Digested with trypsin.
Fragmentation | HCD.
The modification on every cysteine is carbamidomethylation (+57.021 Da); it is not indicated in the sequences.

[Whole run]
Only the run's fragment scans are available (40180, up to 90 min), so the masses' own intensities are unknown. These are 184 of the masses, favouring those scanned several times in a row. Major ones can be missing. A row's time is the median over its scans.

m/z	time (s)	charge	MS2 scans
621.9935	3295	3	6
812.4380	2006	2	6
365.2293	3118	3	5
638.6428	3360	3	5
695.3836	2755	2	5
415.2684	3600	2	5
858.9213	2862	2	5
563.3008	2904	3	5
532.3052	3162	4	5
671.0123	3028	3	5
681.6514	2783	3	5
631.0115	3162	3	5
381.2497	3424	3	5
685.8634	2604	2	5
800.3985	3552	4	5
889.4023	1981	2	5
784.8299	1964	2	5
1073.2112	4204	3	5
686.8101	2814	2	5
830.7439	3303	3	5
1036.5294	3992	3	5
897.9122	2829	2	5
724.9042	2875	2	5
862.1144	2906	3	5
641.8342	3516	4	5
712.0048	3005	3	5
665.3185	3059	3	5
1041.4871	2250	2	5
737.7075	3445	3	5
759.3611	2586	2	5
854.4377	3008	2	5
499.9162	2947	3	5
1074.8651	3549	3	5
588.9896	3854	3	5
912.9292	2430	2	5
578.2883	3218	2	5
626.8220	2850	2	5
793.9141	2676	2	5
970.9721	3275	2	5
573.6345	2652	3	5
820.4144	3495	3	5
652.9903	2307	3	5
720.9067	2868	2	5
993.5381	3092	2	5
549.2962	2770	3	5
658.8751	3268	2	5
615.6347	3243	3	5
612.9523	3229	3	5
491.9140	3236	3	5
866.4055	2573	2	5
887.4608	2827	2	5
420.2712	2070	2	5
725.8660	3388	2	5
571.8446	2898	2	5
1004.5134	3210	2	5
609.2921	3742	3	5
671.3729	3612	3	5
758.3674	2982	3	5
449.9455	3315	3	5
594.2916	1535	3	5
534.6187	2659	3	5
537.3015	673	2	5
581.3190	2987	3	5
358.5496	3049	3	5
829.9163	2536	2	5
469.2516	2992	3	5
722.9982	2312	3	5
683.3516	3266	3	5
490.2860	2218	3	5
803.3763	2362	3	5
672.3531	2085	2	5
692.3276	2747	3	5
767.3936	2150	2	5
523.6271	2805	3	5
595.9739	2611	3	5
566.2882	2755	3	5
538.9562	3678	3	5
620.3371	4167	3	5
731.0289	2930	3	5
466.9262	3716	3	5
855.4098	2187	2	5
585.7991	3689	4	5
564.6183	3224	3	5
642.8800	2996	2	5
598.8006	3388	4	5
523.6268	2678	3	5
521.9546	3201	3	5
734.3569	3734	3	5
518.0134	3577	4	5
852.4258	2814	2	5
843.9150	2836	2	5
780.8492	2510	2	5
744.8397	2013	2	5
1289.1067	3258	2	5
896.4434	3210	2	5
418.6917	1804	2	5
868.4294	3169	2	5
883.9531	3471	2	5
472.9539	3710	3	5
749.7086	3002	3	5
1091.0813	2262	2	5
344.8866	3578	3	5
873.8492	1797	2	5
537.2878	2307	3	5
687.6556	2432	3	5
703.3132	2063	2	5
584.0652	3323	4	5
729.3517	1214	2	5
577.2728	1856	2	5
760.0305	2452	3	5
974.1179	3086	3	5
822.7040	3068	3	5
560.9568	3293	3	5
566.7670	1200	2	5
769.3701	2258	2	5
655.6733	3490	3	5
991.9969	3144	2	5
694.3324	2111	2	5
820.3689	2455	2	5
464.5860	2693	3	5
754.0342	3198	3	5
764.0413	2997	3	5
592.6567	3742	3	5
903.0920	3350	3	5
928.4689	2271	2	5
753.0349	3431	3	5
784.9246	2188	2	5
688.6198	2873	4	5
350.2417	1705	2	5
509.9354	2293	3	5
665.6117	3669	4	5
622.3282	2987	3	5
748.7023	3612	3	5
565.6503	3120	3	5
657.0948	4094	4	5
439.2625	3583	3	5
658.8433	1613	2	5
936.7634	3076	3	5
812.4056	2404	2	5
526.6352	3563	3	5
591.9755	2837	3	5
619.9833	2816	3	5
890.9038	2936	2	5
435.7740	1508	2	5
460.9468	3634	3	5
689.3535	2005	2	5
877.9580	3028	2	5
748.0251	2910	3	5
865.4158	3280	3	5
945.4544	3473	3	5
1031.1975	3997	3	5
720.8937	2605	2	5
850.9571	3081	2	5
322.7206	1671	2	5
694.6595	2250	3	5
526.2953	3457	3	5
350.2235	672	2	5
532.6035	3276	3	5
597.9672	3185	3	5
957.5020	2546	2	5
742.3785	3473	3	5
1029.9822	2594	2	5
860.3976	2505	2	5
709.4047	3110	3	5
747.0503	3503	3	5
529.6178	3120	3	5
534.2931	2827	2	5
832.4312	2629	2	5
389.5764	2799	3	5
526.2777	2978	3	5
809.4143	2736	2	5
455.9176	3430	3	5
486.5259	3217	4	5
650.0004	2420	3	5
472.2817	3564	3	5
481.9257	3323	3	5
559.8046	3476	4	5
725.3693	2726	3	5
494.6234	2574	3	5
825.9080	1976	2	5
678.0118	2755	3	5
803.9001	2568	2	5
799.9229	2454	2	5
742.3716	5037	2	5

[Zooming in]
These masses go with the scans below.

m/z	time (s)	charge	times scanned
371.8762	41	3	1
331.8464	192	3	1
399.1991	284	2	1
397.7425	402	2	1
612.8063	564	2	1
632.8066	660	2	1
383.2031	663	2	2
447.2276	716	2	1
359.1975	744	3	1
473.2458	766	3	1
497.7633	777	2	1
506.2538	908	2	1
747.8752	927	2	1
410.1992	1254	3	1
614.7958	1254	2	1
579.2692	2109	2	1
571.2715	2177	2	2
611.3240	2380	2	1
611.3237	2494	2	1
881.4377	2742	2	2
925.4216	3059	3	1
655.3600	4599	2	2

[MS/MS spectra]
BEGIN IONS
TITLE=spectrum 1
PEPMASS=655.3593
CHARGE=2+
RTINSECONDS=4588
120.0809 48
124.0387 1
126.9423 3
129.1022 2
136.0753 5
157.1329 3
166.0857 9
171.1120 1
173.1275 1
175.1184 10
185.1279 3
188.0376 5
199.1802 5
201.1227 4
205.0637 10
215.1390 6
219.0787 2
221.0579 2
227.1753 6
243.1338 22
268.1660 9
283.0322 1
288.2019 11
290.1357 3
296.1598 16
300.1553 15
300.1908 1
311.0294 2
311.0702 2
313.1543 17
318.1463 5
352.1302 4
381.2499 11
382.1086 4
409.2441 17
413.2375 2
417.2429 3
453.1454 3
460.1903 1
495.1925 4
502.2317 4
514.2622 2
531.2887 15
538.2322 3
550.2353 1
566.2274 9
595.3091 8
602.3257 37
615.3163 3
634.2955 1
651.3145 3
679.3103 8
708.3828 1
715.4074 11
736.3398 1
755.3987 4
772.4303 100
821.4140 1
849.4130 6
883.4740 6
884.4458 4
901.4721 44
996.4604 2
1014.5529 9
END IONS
Interpreted peaks: 157.1329 (int AI-CO); 171.1120 (int GL); 175.1184 (y1); 185.1279 (int AI); 199.1802 (int IL-CO); 215.1390 (int LE-CO); 227.1753 (int IL); 243.1338 (int LE); 268.1660 (a3); 288.2019 (y2); 296.1598 (b3); 300.1553 (int LEG); 381.2499 (a4); 409.2441 (b4); 413.2375 (int ILEG); 417.2429 (y3); 514.2622 (y4-NH3); 531.2887 (y4); 595.3091 (b6); 602.3257 (y5); 715.4074 (y6); 755.3987 (y7-NH3); 772.4303 (y7); 884.4458 (y8-NH3); 901.4721 (y8); 1014.5529 (y9)
Candidate: (pyro)-QAILEGLANELR (confident)

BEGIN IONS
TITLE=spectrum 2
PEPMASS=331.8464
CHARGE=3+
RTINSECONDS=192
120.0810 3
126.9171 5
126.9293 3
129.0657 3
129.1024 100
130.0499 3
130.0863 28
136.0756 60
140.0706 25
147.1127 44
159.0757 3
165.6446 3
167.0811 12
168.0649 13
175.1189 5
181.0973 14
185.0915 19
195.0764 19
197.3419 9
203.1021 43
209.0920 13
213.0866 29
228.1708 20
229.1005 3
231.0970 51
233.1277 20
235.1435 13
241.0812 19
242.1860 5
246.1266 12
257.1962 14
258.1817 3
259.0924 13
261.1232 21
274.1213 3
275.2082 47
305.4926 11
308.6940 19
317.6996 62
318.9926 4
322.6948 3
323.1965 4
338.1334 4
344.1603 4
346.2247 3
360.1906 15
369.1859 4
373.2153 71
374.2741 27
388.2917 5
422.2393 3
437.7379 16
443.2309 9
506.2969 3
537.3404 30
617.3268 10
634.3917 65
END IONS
Interpreted peaks: 129.1024 (y1-H2O); 130.0863 (y1-NH3); 136.0756 (imm Y); 147.1127 (y1); 203.1021 (a2); 213.0866 (b2-H2O); 228.1708 (int VK); 231.0970 (b2); 233.1277 (int PY-CO); 241.0812 (int EE-H2O); 257.1962 (y2-H2O); 258.1817 (y2-NH3); 259.0924 (int EE); 261.1232 (int PY); 275.2082 (y2); 317.6996 (y5^2); 360.1906 (int PYV); 373.2153 (y6-H2O^2); 374.2741 (y3); 437.7379 (y7-H2O^2); 537.3404 (y4); 634.3917 (y5)
Candidate: TEEPYVKK (confident)

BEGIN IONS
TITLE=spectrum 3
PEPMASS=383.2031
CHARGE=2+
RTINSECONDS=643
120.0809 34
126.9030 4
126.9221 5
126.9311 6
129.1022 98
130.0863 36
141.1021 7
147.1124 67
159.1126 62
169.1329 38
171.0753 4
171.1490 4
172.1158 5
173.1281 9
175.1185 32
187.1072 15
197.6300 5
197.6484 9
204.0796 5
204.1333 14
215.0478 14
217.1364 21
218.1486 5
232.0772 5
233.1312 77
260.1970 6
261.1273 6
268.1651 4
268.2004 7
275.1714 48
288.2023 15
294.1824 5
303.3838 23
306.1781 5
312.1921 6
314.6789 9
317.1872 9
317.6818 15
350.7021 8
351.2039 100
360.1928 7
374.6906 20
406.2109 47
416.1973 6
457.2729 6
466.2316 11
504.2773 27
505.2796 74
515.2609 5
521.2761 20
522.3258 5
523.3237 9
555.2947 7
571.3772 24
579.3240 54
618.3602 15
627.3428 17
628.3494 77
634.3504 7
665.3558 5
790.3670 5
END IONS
Interpreted peaks: 129.1022 (y1-H2O); 130.0863 (y1-NH3); 147.1124 (y1); 218.1486 (y2); 233.1312 (a2); 261.1273 (b2); 275.1714 (y3); 351.2039 (parent-CH4SO^2); 360.1928 (b3); 374.6906 (parent-NH3^2); 406.2109 (y4); 505.2796 (y5); 555.2947 (b6-CH4SO); 618.3602 (y6)
Candidate: M(ox)IVMGAK (confident)

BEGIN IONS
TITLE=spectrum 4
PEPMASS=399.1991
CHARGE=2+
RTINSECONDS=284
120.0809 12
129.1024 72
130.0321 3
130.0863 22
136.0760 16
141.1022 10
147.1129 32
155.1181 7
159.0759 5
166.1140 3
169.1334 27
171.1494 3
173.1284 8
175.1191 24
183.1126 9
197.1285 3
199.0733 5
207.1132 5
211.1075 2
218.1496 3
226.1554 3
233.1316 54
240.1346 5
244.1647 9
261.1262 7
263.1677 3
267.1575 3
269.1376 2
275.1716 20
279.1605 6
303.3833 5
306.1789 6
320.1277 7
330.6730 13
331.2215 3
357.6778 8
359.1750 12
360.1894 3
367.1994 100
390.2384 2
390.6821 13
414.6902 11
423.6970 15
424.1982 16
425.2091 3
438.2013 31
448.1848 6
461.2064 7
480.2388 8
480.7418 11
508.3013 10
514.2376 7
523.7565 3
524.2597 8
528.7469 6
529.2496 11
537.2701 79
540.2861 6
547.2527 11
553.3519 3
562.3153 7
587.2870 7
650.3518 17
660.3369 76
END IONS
Compared with scan 3, the neutral mass is about 31.99 Da heavier. Shared peaks include that scan's b2, b3, y1, y2 and y3. Shifted by that mass: scan 3's y4 to 438.2013, y5 to 537.2701, y6 to 650.3518.
Interpreted peaks: 129.1024 (y1-H2O); 130.0863 (y1-NH3); 147.1129 (y1); 197.1285 (b2-CH4SO); 218.1496 (y2); 233.1316 (a2); 261.1262 (b2); 269.1376 (y5^2); 275.1716 (y3); 320.1277 (int VM(diox)G); 360.1894 (b3); 367.1994 (parent-CH4SO^2); 390.6821 (parent-NH3^2); 438.2013 (y4); 537.2701 (y5); 587.2870 (b6-CH4SO); 650.3518 (y6)
Candidate: M(ox)IVM(diox)GAK (probable)

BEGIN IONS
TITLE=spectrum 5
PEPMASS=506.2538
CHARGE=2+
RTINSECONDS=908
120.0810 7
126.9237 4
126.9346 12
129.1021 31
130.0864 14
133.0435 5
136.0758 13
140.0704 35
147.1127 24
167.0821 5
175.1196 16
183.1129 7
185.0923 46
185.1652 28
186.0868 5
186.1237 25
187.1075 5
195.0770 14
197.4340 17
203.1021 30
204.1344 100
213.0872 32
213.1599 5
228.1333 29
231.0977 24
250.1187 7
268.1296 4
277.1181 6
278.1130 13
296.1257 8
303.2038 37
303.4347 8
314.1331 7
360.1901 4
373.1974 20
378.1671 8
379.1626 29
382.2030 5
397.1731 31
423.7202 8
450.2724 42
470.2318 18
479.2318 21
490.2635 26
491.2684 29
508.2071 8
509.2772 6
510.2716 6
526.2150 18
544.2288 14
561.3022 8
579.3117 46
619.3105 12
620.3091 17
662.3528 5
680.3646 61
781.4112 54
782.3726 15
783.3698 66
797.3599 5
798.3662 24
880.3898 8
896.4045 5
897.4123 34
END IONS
Interpreted peaks: 120.0810 (imm F); 129.1021 (y1-H2O); 130.0864 (y1-NH3); 147.1127 (y1); 186.1237 (y2-H2O); 187.1075 (y2-NH3); 203.1021 (a2); 204.1344 (y2); 213.0872 (b2-H2O); 231.0977 (b2); 277.1181 (int EF); 303.2038 (y3); 314.1331 (b3-H2O); 378.1671 (int TEF); 382.2030 (y7-H2O^2); 450.2724 (y4); 544.2288 (b5-H2O); 561.3022 (y5-H2O); 579.3117 (y5); 662.3528 (y6-H2O); 680.3646 (y6); 781.4112 (y7)
Candidate: ETTTEFVGK (confident)

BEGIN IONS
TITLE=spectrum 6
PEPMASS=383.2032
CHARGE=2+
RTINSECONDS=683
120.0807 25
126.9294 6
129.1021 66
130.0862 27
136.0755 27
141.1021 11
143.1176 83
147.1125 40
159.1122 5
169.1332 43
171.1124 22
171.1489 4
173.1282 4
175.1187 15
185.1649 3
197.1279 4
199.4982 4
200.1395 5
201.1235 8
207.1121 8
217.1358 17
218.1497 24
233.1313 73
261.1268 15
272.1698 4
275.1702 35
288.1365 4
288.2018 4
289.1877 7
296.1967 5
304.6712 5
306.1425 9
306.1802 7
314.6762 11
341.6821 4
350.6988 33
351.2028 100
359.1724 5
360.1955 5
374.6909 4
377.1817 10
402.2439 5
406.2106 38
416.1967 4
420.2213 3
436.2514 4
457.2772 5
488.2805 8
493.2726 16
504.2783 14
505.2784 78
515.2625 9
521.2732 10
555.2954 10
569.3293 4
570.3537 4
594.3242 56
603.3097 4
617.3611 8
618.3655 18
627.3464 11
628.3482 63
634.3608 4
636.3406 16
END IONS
Same precursor as scan 3. Recurring here: scan 3's b2, b3, y1, y2, y3, y4, y5 and y6.
Interpreted peaks: 129.1021 (y1-H2O); 130.0862 (y1-NH3); 147.1125 (y1); 197.1279 (b2-CH4SO); 200.1395 (y2-H2O); 201.1235 (y2-NH3); 218.1497 (y2); 233.1313 (a2); 261.1268 (b2); 275.1702 (y3); 288.1365 (int VMG); 296.1967 (b3-CH4SO); 351.2028 (parent-CH4SO^2); 359.1724 (int VMGA); 360.1955 (b3); 374.6909 (parent-NH3^2); 406.2106 (y4); 505.2784 (y5); 555.2954 (b6-CH4SO); 618.3655 (y6)
Candidate: M(ox)IVMGAK (confident)

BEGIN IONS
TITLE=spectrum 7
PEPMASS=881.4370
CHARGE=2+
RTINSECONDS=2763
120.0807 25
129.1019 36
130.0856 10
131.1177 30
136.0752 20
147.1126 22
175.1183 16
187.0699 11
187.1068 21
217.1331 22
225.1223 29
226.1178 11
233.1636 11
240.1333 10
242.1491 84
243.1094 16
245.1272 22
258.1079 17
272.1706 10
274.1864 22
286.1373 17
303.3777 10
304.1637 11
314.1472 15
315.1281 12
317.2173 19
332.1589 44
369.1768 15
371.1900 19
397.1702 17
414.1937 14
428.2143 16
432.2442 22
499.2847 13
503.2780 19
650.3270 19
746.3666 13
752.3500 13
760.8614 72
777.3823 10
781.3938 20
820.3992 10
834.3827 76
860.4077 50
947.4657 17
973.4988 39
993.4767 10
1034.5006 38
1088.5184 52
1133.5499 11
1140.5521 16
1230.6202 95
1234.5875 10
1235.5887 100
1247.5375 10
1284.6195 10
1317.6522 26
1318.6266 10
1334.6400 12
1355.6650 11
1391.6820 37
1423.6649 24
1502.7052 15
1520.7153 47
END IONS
Interpreted peaks: 120.0807 (imm F); 129.1019 (y1-H2O); 130.0856 (y1-NH3); 147.1126 (y1); 314.1472 (int PFS-H2O); 332.1589 (int PFS); 371.1900 (int SPVS); 650.3270 (y13-H2O^2); 781.3938 (y15^2); 834.3827 (y8); 947.4657 (y9); 1034.5006 (y10); 1230.6202 (y12); 1317.6522 (y13)
Candidate: EAPFSPVSLPTDSESAK (probable)

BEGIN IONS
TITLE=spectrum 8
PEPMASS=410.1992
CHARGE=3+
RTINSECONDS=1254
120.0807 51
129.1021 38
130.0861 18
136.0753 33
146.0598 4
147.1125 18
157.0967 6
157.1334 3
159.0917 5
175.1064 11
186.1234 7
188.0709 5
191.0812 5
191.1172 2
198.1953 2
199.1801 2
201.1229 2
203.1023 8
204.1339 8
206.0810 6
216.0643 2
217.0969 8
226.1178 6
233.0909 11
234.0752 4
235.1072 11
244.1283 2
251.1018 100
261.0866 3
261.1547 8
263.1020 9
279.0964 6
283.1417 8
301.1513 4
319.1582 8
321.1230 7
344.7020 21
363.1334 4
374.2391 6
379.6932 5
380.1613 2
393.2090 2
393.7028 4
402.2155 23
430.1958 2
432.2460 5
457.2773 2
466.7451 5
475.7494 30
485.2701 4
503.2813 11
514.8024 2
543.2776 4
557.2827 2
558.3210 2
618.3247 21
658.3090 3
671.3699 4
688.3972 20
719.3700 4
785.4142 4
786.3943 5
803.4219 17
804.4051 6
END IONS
Interpreted peaks: 120.0807 (imm F); 129.1021 (y1-H2O); 130.0861 (y1-NH3); 136.0753 (imm Y); 147.1125 (y1); 186.1234 (int GK); 235.1072 (int FD-CO); 244.1283 (y2-NH3); 251.1018 (a2); 261.0866 (b2-H2O); 261.1547 (y2); 263.1020 (int FD); 279.0964 (b2); 301.1513 (int DGK); 344.7020 (y6^2); 374.2391 (y3); 393.2090 (y7-H2O^2); 393.7028 (y7-NH3^2); 402.2155 (y7^2); 466.7451 (y8-H2O^2); 475.7494 (y8^2); 485.2701 (y4-H2O); 503.2813 (y4); 557.2827 (y9^2); 671.3699 (y6-NH3); 688.3972 (y6); 785.4142 (y7-H2O); 786.3943 (y7-NH3); 803.4219 (y7)
Candidate: DYFDGKELNK (confident)

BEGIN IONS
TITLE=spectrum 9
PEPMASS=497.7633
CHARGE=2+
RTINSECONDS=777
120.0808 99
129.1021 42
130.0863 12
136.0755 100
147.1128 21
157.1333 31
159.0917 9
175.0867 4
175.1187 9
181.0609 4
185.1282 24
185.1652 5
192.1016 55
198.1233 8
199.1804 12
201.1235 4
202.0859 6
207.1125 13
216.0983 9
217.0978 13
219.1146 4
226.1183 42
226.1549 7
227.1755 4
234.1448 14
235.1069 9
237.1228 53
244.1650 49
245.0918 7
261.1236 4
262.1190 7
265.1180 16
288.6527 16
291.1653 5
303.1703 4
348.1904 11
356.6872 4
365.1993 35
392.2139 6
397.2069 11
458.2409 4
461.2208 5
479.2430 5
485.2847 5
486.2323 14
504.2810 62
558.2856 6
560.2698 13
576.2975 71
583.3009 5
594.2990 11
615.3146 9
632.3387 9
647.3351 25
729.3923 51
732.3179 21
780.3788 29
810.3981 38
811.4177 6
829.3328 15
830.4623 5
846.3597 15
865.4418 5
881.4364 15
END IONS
Interpreted peaks: 129.1021 (y1-H2O); 130.0863 (y1-NH3); 136.0755 (imm Y); 147.1128 (y1); 157.1333 (a2); 185.1282 (b2); 288.6527 (y6^2); 291.1653 (y3); 348.1904 (b3); 392.2139 (y4); 479.2430 (y5); 558.2856 (y6-H2O); 576.2975 (y6); 647.3351 (y7); 810.3981 (y8); 881.4364 (y9)
Candidate: LAYAPSTSGK (confident)

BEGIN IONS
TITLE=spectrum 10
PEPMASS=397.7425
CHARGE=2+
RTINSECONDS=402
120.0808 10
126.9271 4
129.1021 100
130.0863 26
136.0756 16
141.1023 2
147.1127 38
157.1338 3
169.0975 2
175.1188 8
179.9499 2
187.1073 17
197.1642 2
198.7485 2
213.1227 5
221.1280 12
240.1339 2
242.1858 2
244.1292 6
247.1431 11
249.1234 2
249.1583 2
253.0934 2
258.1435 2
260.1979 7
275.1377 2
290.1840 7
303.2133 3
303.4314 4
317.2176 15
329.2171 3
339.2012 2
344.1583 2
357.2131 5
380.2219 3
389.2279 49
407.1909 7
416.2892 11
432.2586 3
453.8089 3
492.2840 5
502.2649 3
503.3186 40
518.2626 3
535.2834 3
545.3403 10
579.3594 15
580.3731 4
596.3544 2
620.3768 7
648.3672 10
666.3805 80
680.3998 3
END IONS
Interpreted peaks: 129.1021 (y1-H2O); 130.0863 (y1-NH3); 136.0756 (imm Y); 147.1127 (y1); 169.0975 (int SV-H2O); 187.1073 (int SV); 242.1858 (y2-H2O); 244.1292 (int SVG); 260.1979 (y2); 275.1377 (b2-NH3); 317.2176 (y3); 357.2131 (int SVGI); 389.2279 (parent-NH3^2); 407.1909 (int YSVG); 416.2892 (y4); 503.3186 (y5); 518.2626 (b5-NH3); 535.2834 (b5); 620.3768 (a6); 648.3672 (b6); 666.3805 (y6)
Candidate: KYSVGIK (confident)

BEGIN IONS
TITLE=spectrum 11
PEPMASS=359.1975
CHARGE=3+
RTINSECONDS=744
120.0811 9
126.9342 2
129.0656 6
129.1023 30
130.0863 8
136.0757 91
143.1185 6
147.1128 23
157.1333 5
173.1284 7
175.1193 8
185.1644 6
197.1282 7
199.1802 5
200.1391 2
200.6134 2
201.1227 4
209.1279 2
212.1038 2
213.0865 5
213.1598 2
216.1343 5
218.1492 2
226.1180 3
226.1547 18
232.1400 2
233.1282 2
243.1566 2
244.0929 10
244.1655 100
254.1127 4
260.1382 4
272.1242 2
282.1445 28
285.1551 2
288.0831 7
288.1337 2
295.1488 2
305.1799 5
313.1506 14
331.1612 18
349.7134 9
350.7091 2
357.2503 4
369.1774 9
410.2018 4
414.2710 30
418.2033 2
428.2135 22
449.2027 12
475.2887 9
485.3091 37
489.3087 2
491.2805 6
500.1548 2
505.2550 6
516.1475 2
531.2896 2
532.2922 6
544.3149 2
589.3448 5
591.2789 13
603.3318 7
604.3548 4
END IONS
Interpreted peaks: 129.0656 (int AG); 129.1023 (y1-H2O); 130.0863 (y1-NH3); 136.0757 (imm Y); 147.1128 (y1); 213.0865 (int DP); 216.1343 (b2); 226.1547 (y2-H2O); 243.1566 (y5^2); 244.1655 (y2); 313.1506 (b3-H2O); 331.1612 (b3); 357.2503 (y3); 410.2018 (b4-H2O); 414.2710 (y4); 428.2135 (b4); 485.3091 (y5); 591.2789 (b5)
Candidate: SKDPYAGLPK (confident)

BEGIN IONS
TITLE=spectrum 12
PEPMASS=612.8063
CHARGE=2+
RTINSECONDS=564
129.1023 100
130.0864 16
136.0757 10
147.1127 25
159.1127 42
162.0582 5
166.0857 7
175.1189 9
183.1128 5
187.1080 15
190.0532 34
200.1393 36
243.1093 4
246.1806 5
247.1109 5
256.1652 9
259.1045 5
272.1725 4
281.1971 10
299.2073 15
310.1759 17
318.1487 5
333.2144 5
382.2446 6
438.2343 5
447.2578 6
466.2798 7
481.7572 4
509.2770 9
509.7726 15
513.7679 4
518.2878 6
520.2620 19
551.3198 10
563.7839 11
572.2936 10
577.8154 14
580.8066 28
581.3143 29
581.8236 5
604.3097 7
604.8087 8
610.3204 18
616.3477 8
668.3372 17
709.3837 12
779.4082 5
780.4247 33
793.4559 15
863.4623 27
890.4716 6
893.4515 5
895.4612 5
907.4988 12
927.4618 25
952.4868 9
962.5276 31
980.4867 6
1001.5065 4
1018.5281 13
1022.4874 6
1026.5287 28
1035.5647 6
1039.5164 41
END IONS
Interpreted peaks: 129.1023 (y1-H2O); 130.0864 (y1-NH3); 136.0757 (imm Y); 147.1127 (y1); 162.0582 (a1); 190.0532 (b1); 310.1759 (y2); 438.2343 (y3); 509.7726 (y9-NH3^2); 518.2878 (y9^2); 551.3198 (y4); 580.8066 (parent-CH4SO^2); 793.4559 (y7); 890.4716 (y8-NH3); 907.4988 (y8); 1018.5281 (y9-NH3); 1035.5647 (y9)
Candidate: (ac)-M(ox)QNGGKLQYK (confident)
Further peaks fit a co-eluting peptide: AKVM(ox)AVYNSVK [z=2] - 200.1393 (b2); 246.1806 (y2); 299.2073 (b3); 333.2144 (y3); 447.2578 (y4); 610.3204 (y5); 616.3477 (b6); 709.3837 (y6); 779.4082 (b7); 780.4247 (y7); 893.4515 (b8); 927.4618 (y8); 980.4867 (b9); 1026.5287 (y9)

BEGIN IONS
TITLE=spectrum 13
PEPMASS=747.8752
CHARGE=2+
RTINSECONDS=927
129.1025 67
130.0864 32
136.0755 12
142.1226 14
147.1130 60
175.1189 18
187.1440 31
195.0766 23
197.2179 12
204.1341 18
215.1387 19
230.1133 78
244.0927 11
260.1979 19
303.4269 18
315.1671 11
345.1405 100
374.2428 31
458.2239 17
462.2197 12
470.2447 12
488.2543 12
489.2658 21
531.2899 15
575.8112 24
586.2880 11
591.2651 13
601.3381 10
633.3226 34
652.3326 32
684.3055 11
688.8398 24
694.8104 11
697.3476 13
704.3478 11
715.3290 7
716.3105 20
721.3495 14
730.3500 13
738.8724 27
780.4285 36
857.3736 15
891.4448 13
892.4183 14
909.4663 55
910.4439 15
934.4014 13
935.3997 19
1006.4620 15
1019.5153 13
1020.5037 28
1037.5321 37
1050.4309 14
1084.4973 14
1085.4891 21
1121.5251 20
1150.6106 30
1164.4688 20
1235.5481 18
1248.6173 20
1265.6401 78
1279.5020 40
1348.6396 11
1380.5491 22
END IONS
Interpreted peaks: 129.1025 (y1-H2O); 130.0864 (y1-NH3); 136.0755 (imm Y); 147.1130 (y1); 230.1133 (b2); 244.0927 (int QD); 260.1979 (y2); 345.1405 (b3); 374.2428 (y3); 458.2239 (b4); 489.2658 (y4); 575.8112 (y9^2); 586.2880 (b5); 633.3226 (y10^2); 652.3326 (y5); 688.8398 (y11-NH3^2); 697.3476 (y11^2); 715.3290 (b6); 738.8724 (parent-H2O^2); 780.4285 (y6); 891.4448 (y7-H2O); 909.4663 (y7); 1019.5153 (y8-H2O); 1020.5037 (y8-NH3); 1037.5321 (y8); 1121.5251 (b9); 1150.6106 (y9); 1235.5481 (b10); 1248.6173 (y10-NH3); 1265.6401 (y10); 1348.6396 (b11)
Candidate: TQDLQEKYDNLK (confident)

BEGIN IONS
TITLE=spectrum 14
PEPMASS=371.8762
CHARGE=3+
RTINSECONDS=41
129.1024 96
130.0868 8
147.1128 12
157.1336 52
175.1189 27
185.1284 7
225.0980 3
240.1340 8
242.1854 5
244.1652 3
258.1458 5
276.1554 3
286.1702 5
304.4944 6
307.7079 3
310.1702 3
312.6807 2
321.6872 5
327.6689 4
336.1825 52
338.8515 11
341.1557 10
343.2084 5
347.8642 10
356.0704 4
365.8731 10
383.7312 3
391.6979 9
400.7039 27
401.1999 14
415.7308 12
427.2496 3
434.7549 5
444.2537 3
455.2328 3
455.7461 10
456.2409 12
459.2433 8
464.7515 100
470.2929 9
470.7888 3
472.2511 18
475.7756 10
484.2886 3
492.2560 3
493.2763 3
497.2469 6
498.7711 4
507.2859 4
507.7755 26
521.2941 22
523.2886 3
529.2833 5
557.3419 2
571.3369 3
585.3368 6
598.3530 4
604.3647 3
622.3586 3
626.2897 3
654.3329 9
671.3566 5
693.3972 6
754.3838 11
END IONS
Interpreted peaks: 129.1024 (y1-H2O); 130.0868 (y1-NH3); 147.1128 (y1); 338.8515 (y9^3); 365.8731 (parent-H2O^3); 383.7312 (y7-CH4SO^2); 415.7308 (y7^2); 427.2496 (y8-CH4SO^2); 459.2433 (y8^2); 475.7756 (y9-CH4SO^2); 492.2560 (b5); 498.7711 (y9-H2O^2); 507.7755 (y9^2); 523.2886 (y4); 622.3586 (y5); 693.3972 (y6)
Candidate: VPSHAVM(ox)TKK (probable)

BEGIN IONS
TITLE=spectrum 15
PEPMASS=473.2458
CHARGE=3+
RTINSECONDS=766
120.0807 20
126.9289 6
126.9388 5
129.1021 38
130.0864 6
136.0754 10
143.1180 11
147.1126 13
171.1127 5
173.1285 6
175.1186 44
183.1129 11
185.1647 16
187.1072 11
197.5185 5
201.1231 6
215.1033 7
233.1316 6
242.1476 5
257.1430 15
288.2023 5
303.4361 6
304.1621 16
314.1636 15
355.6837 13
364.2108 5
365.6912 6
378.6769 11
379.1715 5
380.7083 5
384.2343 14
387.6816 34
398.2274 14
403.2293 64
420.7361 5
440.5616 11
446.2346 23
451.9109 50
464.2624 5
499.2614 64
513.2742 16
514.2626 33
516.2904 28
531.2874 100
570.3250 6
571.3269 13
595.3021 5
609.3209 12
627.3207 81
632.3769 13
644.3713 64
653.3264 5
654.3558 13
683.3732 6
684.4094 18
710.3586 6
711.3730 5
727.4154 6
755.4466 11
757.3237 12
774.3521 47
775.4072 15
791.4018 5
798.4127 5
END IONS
Interpreted peaks: 175.1186 (y1); 242.1476 (int IQ); 257.1430 (y4-H2O^2); 304.1621 (y2); 314.1636 (b5^2); 378.6769 (b6-H2O^2); 379.1715 (b6-NH3^2); 384.2343 (b3); 387.6816 (b6^2); 403.2293 (y3); 451.9109 (parent-CH4SO^3); 499.2614 (b4); 513.2742 (y4-H2O); 514.2626 (y4-NH3); 531.2874 (y4); 627.3207 (b5); 644.3713 (y5); 710.3586 (b6-CH4SO); 757.3237 (b6-NH3); 774.3521 (b6); 791.4018 (y6)
Candidate: RLNDQM(ox)IQVER (confident)

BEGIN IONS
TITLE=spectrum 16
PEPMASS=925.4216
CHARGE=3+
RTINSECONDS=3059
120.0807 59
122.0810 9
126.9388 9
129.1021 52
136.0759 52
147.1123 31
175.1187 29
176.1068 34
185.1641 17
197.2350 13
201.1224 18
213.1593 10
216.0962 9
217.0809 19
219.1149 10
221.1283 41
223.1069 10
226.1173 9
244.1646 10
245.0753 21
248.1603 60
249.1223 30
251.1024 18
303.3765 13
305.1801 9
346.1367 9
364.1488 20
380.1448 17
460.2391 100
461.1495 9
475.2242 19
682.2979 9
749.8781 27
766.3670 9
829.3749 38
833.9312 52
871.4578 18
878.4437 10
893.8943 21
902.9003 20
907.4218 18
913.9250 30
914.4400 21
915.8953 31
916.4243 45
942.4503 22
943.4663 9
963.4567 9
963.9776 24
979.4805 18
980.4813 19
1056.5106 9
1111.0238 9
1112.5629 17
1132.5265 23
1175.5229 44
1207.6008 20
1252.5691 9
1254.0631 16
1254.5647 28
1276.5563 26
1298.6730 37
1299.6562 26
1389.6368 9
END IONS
Interpreted peaks: -
Candidate: no reliable match

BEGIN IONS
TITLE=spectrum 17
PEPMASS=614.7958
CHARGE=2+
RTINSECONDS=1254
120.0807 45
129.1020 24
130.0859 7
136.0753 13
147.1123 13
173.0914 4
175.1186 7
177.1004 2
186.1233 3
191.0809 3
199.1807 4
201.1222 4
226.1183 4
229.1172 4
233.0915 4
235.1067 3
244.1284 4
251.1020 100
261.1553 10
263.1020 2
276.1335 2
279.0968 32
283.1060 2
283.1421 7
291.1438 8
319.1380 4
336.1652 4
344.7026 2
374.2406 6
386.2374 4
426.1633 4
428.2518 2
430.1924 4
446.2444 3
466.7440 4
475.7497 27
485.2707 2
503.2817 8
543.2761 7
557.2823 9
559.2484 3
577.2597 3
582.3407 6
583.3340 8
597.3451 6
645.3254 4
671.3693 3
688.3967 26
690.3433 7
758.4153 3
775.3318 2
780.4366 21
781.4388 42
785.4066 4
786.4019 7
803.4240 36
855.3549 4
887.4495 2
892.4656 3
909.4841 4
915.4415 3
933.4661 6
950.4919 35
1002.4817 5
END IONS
Same neutral mass as scan 8, in a different charge state and at about the same time. Recurring here: scan 8's y2, y3, y4, y6, y6^2, y7, y8^2 and y9^2.
Interpreted peaks: 120.0807 (imm F); 129.1020 (y1-H2O); 130.0859 (y1-NH3); 136.0753 (imm Y); 147.1123 (y1); 186.1233 (int GK); 235.1067 (int FD-CO); 244.1284 (y2-NH3); 251.1020 (a2); 261.1553 (y2); 263.1020 (int FD); 279.0968 (b2); 344.7026 (y6^2); 374.2406 (y3); 426.1633 (b3); 428.2518 (int GKEL); 430.1924 (int DGKE); 466.7440 (y8-H2O^2); 475.7497 (y8^2); 485.2707 (y4-H2O); 503.2817 (y4); 557.2823 (y9^2); 671.3693 (y6-NH3); 688.3967 (y6); 785.4066 (y7-H2O); 786.4019 (y7-NH3); 803.4240 (y7); 855.3549 (b7); 933.4661 (y8-NH3); 950.4919 (y8)
Candidate: DYFDGKELNK (confident)

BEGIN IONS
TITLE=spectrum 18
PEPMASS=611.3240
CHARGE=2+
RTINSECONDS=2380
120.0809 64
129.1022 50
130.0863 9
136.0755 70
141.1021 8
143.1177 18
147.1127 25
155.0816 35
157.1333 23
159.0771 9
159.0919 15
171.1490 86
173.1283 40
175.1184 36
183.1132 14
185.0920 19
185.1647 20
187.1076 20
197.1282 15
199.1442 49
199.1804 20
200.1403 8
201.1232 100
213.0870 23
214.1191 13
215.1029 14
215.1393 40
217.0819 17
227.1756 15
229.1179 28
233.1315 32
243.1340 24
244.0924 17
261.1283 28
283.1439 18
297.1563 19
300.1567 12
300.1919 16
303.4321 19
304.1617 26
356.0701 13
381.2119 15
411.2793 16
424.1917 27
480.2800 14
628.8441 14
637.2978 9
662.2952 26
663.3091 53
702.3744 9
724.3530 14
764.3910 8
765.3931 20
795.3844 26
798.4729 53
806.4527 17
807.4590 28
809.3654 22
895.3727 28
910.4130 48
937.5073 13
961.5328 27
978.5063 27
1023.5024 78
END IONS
Interpreted peaks: 120.0809 (imm F); 129.1022 (y1-H2O); 130.0863 (y1-NH3); 147.1127 (y1); 171.1490 (a2); 199.1442 (b2); 300.1567 (int LDA); 381.2119 (y3); 480.2800 (y4); 724.3530 (y6); 795.3844 (y7); 910.4130 (y8); 1023.5024 (y9)
Candidate: VVLDAEDVSFK (confident)

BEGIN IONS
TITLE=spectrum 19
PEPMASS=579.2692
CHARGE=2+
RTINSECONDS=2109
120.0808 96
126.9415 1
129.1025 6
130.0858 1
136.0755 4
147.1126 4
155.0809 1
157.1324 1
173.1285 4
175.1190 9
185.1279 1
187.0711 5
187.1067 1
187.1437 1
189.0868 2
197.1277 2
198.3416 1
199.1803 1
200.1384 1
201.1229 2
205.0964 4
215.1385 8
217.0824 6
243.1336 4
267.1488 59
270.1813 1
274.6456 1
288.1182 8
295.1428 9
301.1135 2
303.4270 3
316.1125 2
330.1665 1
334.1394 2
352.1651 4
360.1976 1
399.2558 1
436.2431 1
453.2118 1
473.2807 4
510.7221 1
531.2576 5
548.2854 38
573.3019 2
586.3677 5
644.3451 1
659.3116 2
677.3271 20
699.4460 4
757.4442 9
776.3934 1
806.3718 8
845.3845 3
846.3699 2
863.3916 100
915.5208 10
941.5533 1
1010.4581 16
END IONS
Interpreted peaks: 120.0808 (imm F); 175.1190 (y1); 187.0711 (int GE); 205.0964 (int FG); 267.1488 (a2); 274.6456 (y4^2); 295.1428 (b2); 316.1125 (int GEE); 330.1665 (y5-H2O^2); 334.1394 (int FGE); 352.1651 (b3); 531.2576 (y4-NH3); 548.2854 (y4); 659.3116 (y5-H2O); 677.3271 (y5); 806.3718 (y6); 845.3845 (y7-H2O); 846.3699 (y7-NH3); 863.3916 (y7); 1010.4581 (y8)
Candidate: FFGEEPLM(diox)R (probable)

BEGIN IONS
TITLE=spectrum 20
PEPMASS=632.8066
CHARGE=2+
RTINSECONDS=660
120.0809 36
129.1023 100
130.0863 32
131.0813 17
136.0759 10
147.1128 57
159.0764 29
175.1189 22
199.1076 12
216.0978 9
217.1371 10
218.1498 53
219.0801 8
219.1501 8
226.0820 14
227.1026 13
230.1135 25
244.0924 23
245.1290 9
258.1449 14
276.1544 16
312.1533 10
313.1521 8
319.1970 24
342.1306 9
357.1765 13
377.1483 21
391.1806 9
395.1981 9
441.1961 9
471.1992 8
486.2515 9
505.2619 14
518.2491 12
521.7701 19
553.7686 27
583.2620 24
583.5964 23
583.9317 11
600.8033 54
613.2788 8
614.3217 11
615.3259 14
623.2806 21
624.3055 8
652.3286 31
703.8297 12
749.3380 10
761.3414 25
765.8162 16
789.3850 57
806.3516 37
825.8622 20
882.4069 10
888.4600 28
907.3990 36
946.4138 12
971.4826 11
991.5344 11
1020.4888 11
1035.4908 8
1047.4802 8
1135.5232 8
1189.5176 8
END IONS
Interpreted peaks: 120.0809 (imm F); 129.1023 (y1-H2O); 130.0863 (y1-NH3); 131.0813 (a2); 147.1128 (y1); 159.0764 (b2); 218.1498 (y2); 230.1135 (b3); 313.1521 (b4-CH4SO); 319.1970 (y3); 377.1483 (b4); 395.1981 (y7^2); 471.1992 (int HFAD); 486.2515 (y9-CH4SO^2); 505.2619 (y5); 518.2491 (y9^2); 521.7701 (y10-CH4SO^2); 553.7686 (y10^2); 600.8033 (parent-CH4SO^2); 613.2788 (b6); 652.3286 (y6); 789.3850 (y7); 882.4069 (b9-CH4SO); 888.4600 (y8); 946.4138 (b9); 1035.4908 (y9)
Candidate: SAAM(ox)VHFADTAK (confident)

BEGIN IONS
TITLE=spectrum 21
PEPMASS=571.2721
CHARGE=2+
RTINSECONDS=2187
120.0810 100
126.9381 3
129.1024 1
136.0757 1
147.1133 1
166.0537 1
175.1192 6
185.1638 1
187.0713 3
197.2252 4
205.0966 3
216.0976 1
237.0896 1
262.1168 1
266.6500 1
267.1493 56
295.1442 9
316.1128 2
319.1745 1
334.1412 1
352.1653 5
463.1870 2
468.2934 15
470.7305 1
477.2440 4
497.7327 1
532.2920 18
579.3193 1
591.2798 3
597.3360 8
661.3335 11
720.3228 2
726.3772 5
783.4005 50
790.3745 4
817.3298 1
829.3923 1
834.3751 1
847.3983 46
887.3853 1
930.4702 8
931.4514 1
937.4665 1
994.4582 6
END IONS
Compared with scan 19, this peptide measures about 15.99 Da lighter. Recurring here: that scan's b2, b3 and y1. Moved by the same mass, divided by the ion's charge: scan 19's y4 to 532.2920, y4^2 to 266.6500, y5 to 661.3335, y6 to 790.3745, y7 to 847.3983.
Interpreted peaks: 120.0810 (imm F); 175.1192 (y1); 187.0713 (int GE); 205.0966 (int FG); 266.6500 (y4^2); 267.1493 (a2); 295.1442 (b2); 316.1128 (int GEE); 334.1412 (int FGE); 352.1653 (b3); 468.2934 (y4-CH4SO); 497.7327 (y8^2); 532.2920 (y4); 597.3360 (y5-CH4SO); 661.3335 (y5); 726.3772 (y6-CH4SO); 783.4005 (y7-CH4SO); 790.3745 (y6); 829.3923 (y7-H2O); 847.3983 (y7); 930.4702 (y8-CH4SO); 994.4582 (y8)
Candidate: FFGEEPLM(ox)R (confident)

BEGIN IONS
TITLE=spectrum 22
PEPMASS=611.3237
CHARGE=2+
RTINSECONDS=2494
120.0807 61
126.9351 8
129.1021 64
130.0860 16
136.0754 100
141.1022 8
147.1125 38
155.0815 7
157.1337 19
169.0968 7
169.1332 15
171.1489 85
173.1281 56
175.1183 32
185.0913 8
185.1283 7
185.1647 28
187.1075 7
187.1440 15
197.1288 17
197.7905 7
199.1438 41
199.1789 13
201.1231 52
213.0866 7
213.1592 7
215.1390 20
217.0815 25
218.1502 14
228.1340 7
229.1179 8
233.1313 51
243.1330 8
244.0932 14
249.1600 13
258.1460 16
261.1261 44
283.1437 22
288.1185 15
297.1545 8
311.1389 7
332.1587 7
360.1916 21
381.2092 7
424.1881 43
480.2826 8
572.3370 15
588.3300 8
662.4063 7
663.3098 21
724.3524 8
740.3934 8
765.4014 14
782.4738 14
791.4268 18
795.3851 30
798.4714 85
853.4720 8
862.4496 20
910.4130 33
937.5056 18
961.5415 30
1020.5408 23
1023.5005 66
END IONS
The same precursor as scan 18, but 2 min later. The peaks in common include that scan's b2, y1, y3, y4, y6, y7, y8 and y9.
Interpreted peaks: 120.0807 (imm F); 129.1021 (y1-H2O); 130.0860 (y1-NH3); 147.1125 (y1); 171.1489 (a2); 199.1438 (b2); 381.2092 (y3); 480.2826 (y4); 724.3524 (y6); 795.3851 (y7); 910.4130 (y8); 1023.5005 (y9)
Candidate: VVLDAEDVSFK (confident)

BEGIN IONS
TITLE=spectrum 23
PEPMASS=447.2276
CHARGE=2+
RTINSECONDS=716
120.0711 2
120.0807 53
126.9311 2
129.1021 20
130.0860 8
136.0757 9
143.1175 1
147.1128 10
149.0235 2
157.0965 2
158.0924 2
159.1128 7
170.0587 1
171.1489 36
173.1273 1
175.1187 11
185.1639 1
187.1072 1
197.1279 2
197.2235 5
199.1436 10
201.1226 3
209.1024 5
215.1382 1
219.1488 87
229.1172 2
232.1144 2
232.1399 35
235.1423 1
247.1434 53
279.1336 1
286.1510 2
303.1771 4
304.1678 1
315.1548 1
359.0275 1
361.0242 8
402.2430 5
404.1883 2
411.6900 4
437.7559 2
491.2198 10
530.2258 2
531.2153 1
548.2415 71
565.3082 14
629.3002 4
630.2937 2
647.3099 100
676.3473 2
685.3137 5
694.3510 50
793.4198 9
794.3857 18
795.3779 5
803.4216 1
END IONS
Interpreted peaks: 120.0807 (imm F); 129.1021 (int VG-CO); 157.0965 (int VG); 158.0924 (y1-NH3); 175.1187 (y1); 219.1488 (a2); 232.1399 (y2); 247.1434 (b2); 304.1678 (int FVG); 315.1548 (y7-H2O^2); 404.1883 (y4); 491.2198 (y5); 530.2258 (y6-H2O); 531.2153 (y6-NH3); 548.2415 (y6); 629.3002 (y7-H2O); 647.3099 (y7); 794.3857 (y8)
Candidate: VFVGSGDGR (confident)

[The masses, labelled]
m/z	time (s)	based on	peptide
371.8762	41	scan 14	VPSHAVM(ox)TKK
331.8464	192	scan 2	TEEPYVKK
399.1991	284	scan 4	M(ox)IVM(diox)GAK
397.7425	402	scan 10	KYSVGIK
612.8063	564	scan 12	(ac)-M(ox)QNGGKLQYK
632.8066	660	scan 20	SAAM(ox)VHFADTAK
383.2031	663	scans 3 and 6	M(ox)IVMGAK
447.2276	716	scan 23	VFVGSGDGR
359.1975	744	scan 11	SKDPYAGLPK
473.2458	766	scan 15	RLNDQM(ox)IQVER
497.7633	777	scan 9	LAYAPSTSGK
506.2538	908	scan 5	ETTTEFVGK
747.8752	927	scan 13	TQDLQEKYDNLK
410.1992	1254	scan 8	DYFDGKELNK
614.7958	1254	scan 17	DYFDGKELNK
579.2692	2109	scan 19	FFGEEPLM(diox)R
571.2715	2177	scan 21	FFGEEPLM(ox)R
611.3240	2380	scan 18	VVLDAEDVSFK
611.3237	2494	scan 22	VVLDAEDVSFK
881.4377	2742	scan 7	EAPFSPVSLPTDSESAK
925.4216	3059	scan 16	unknown
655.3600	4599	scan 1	(pyro)-QAILEGLANELR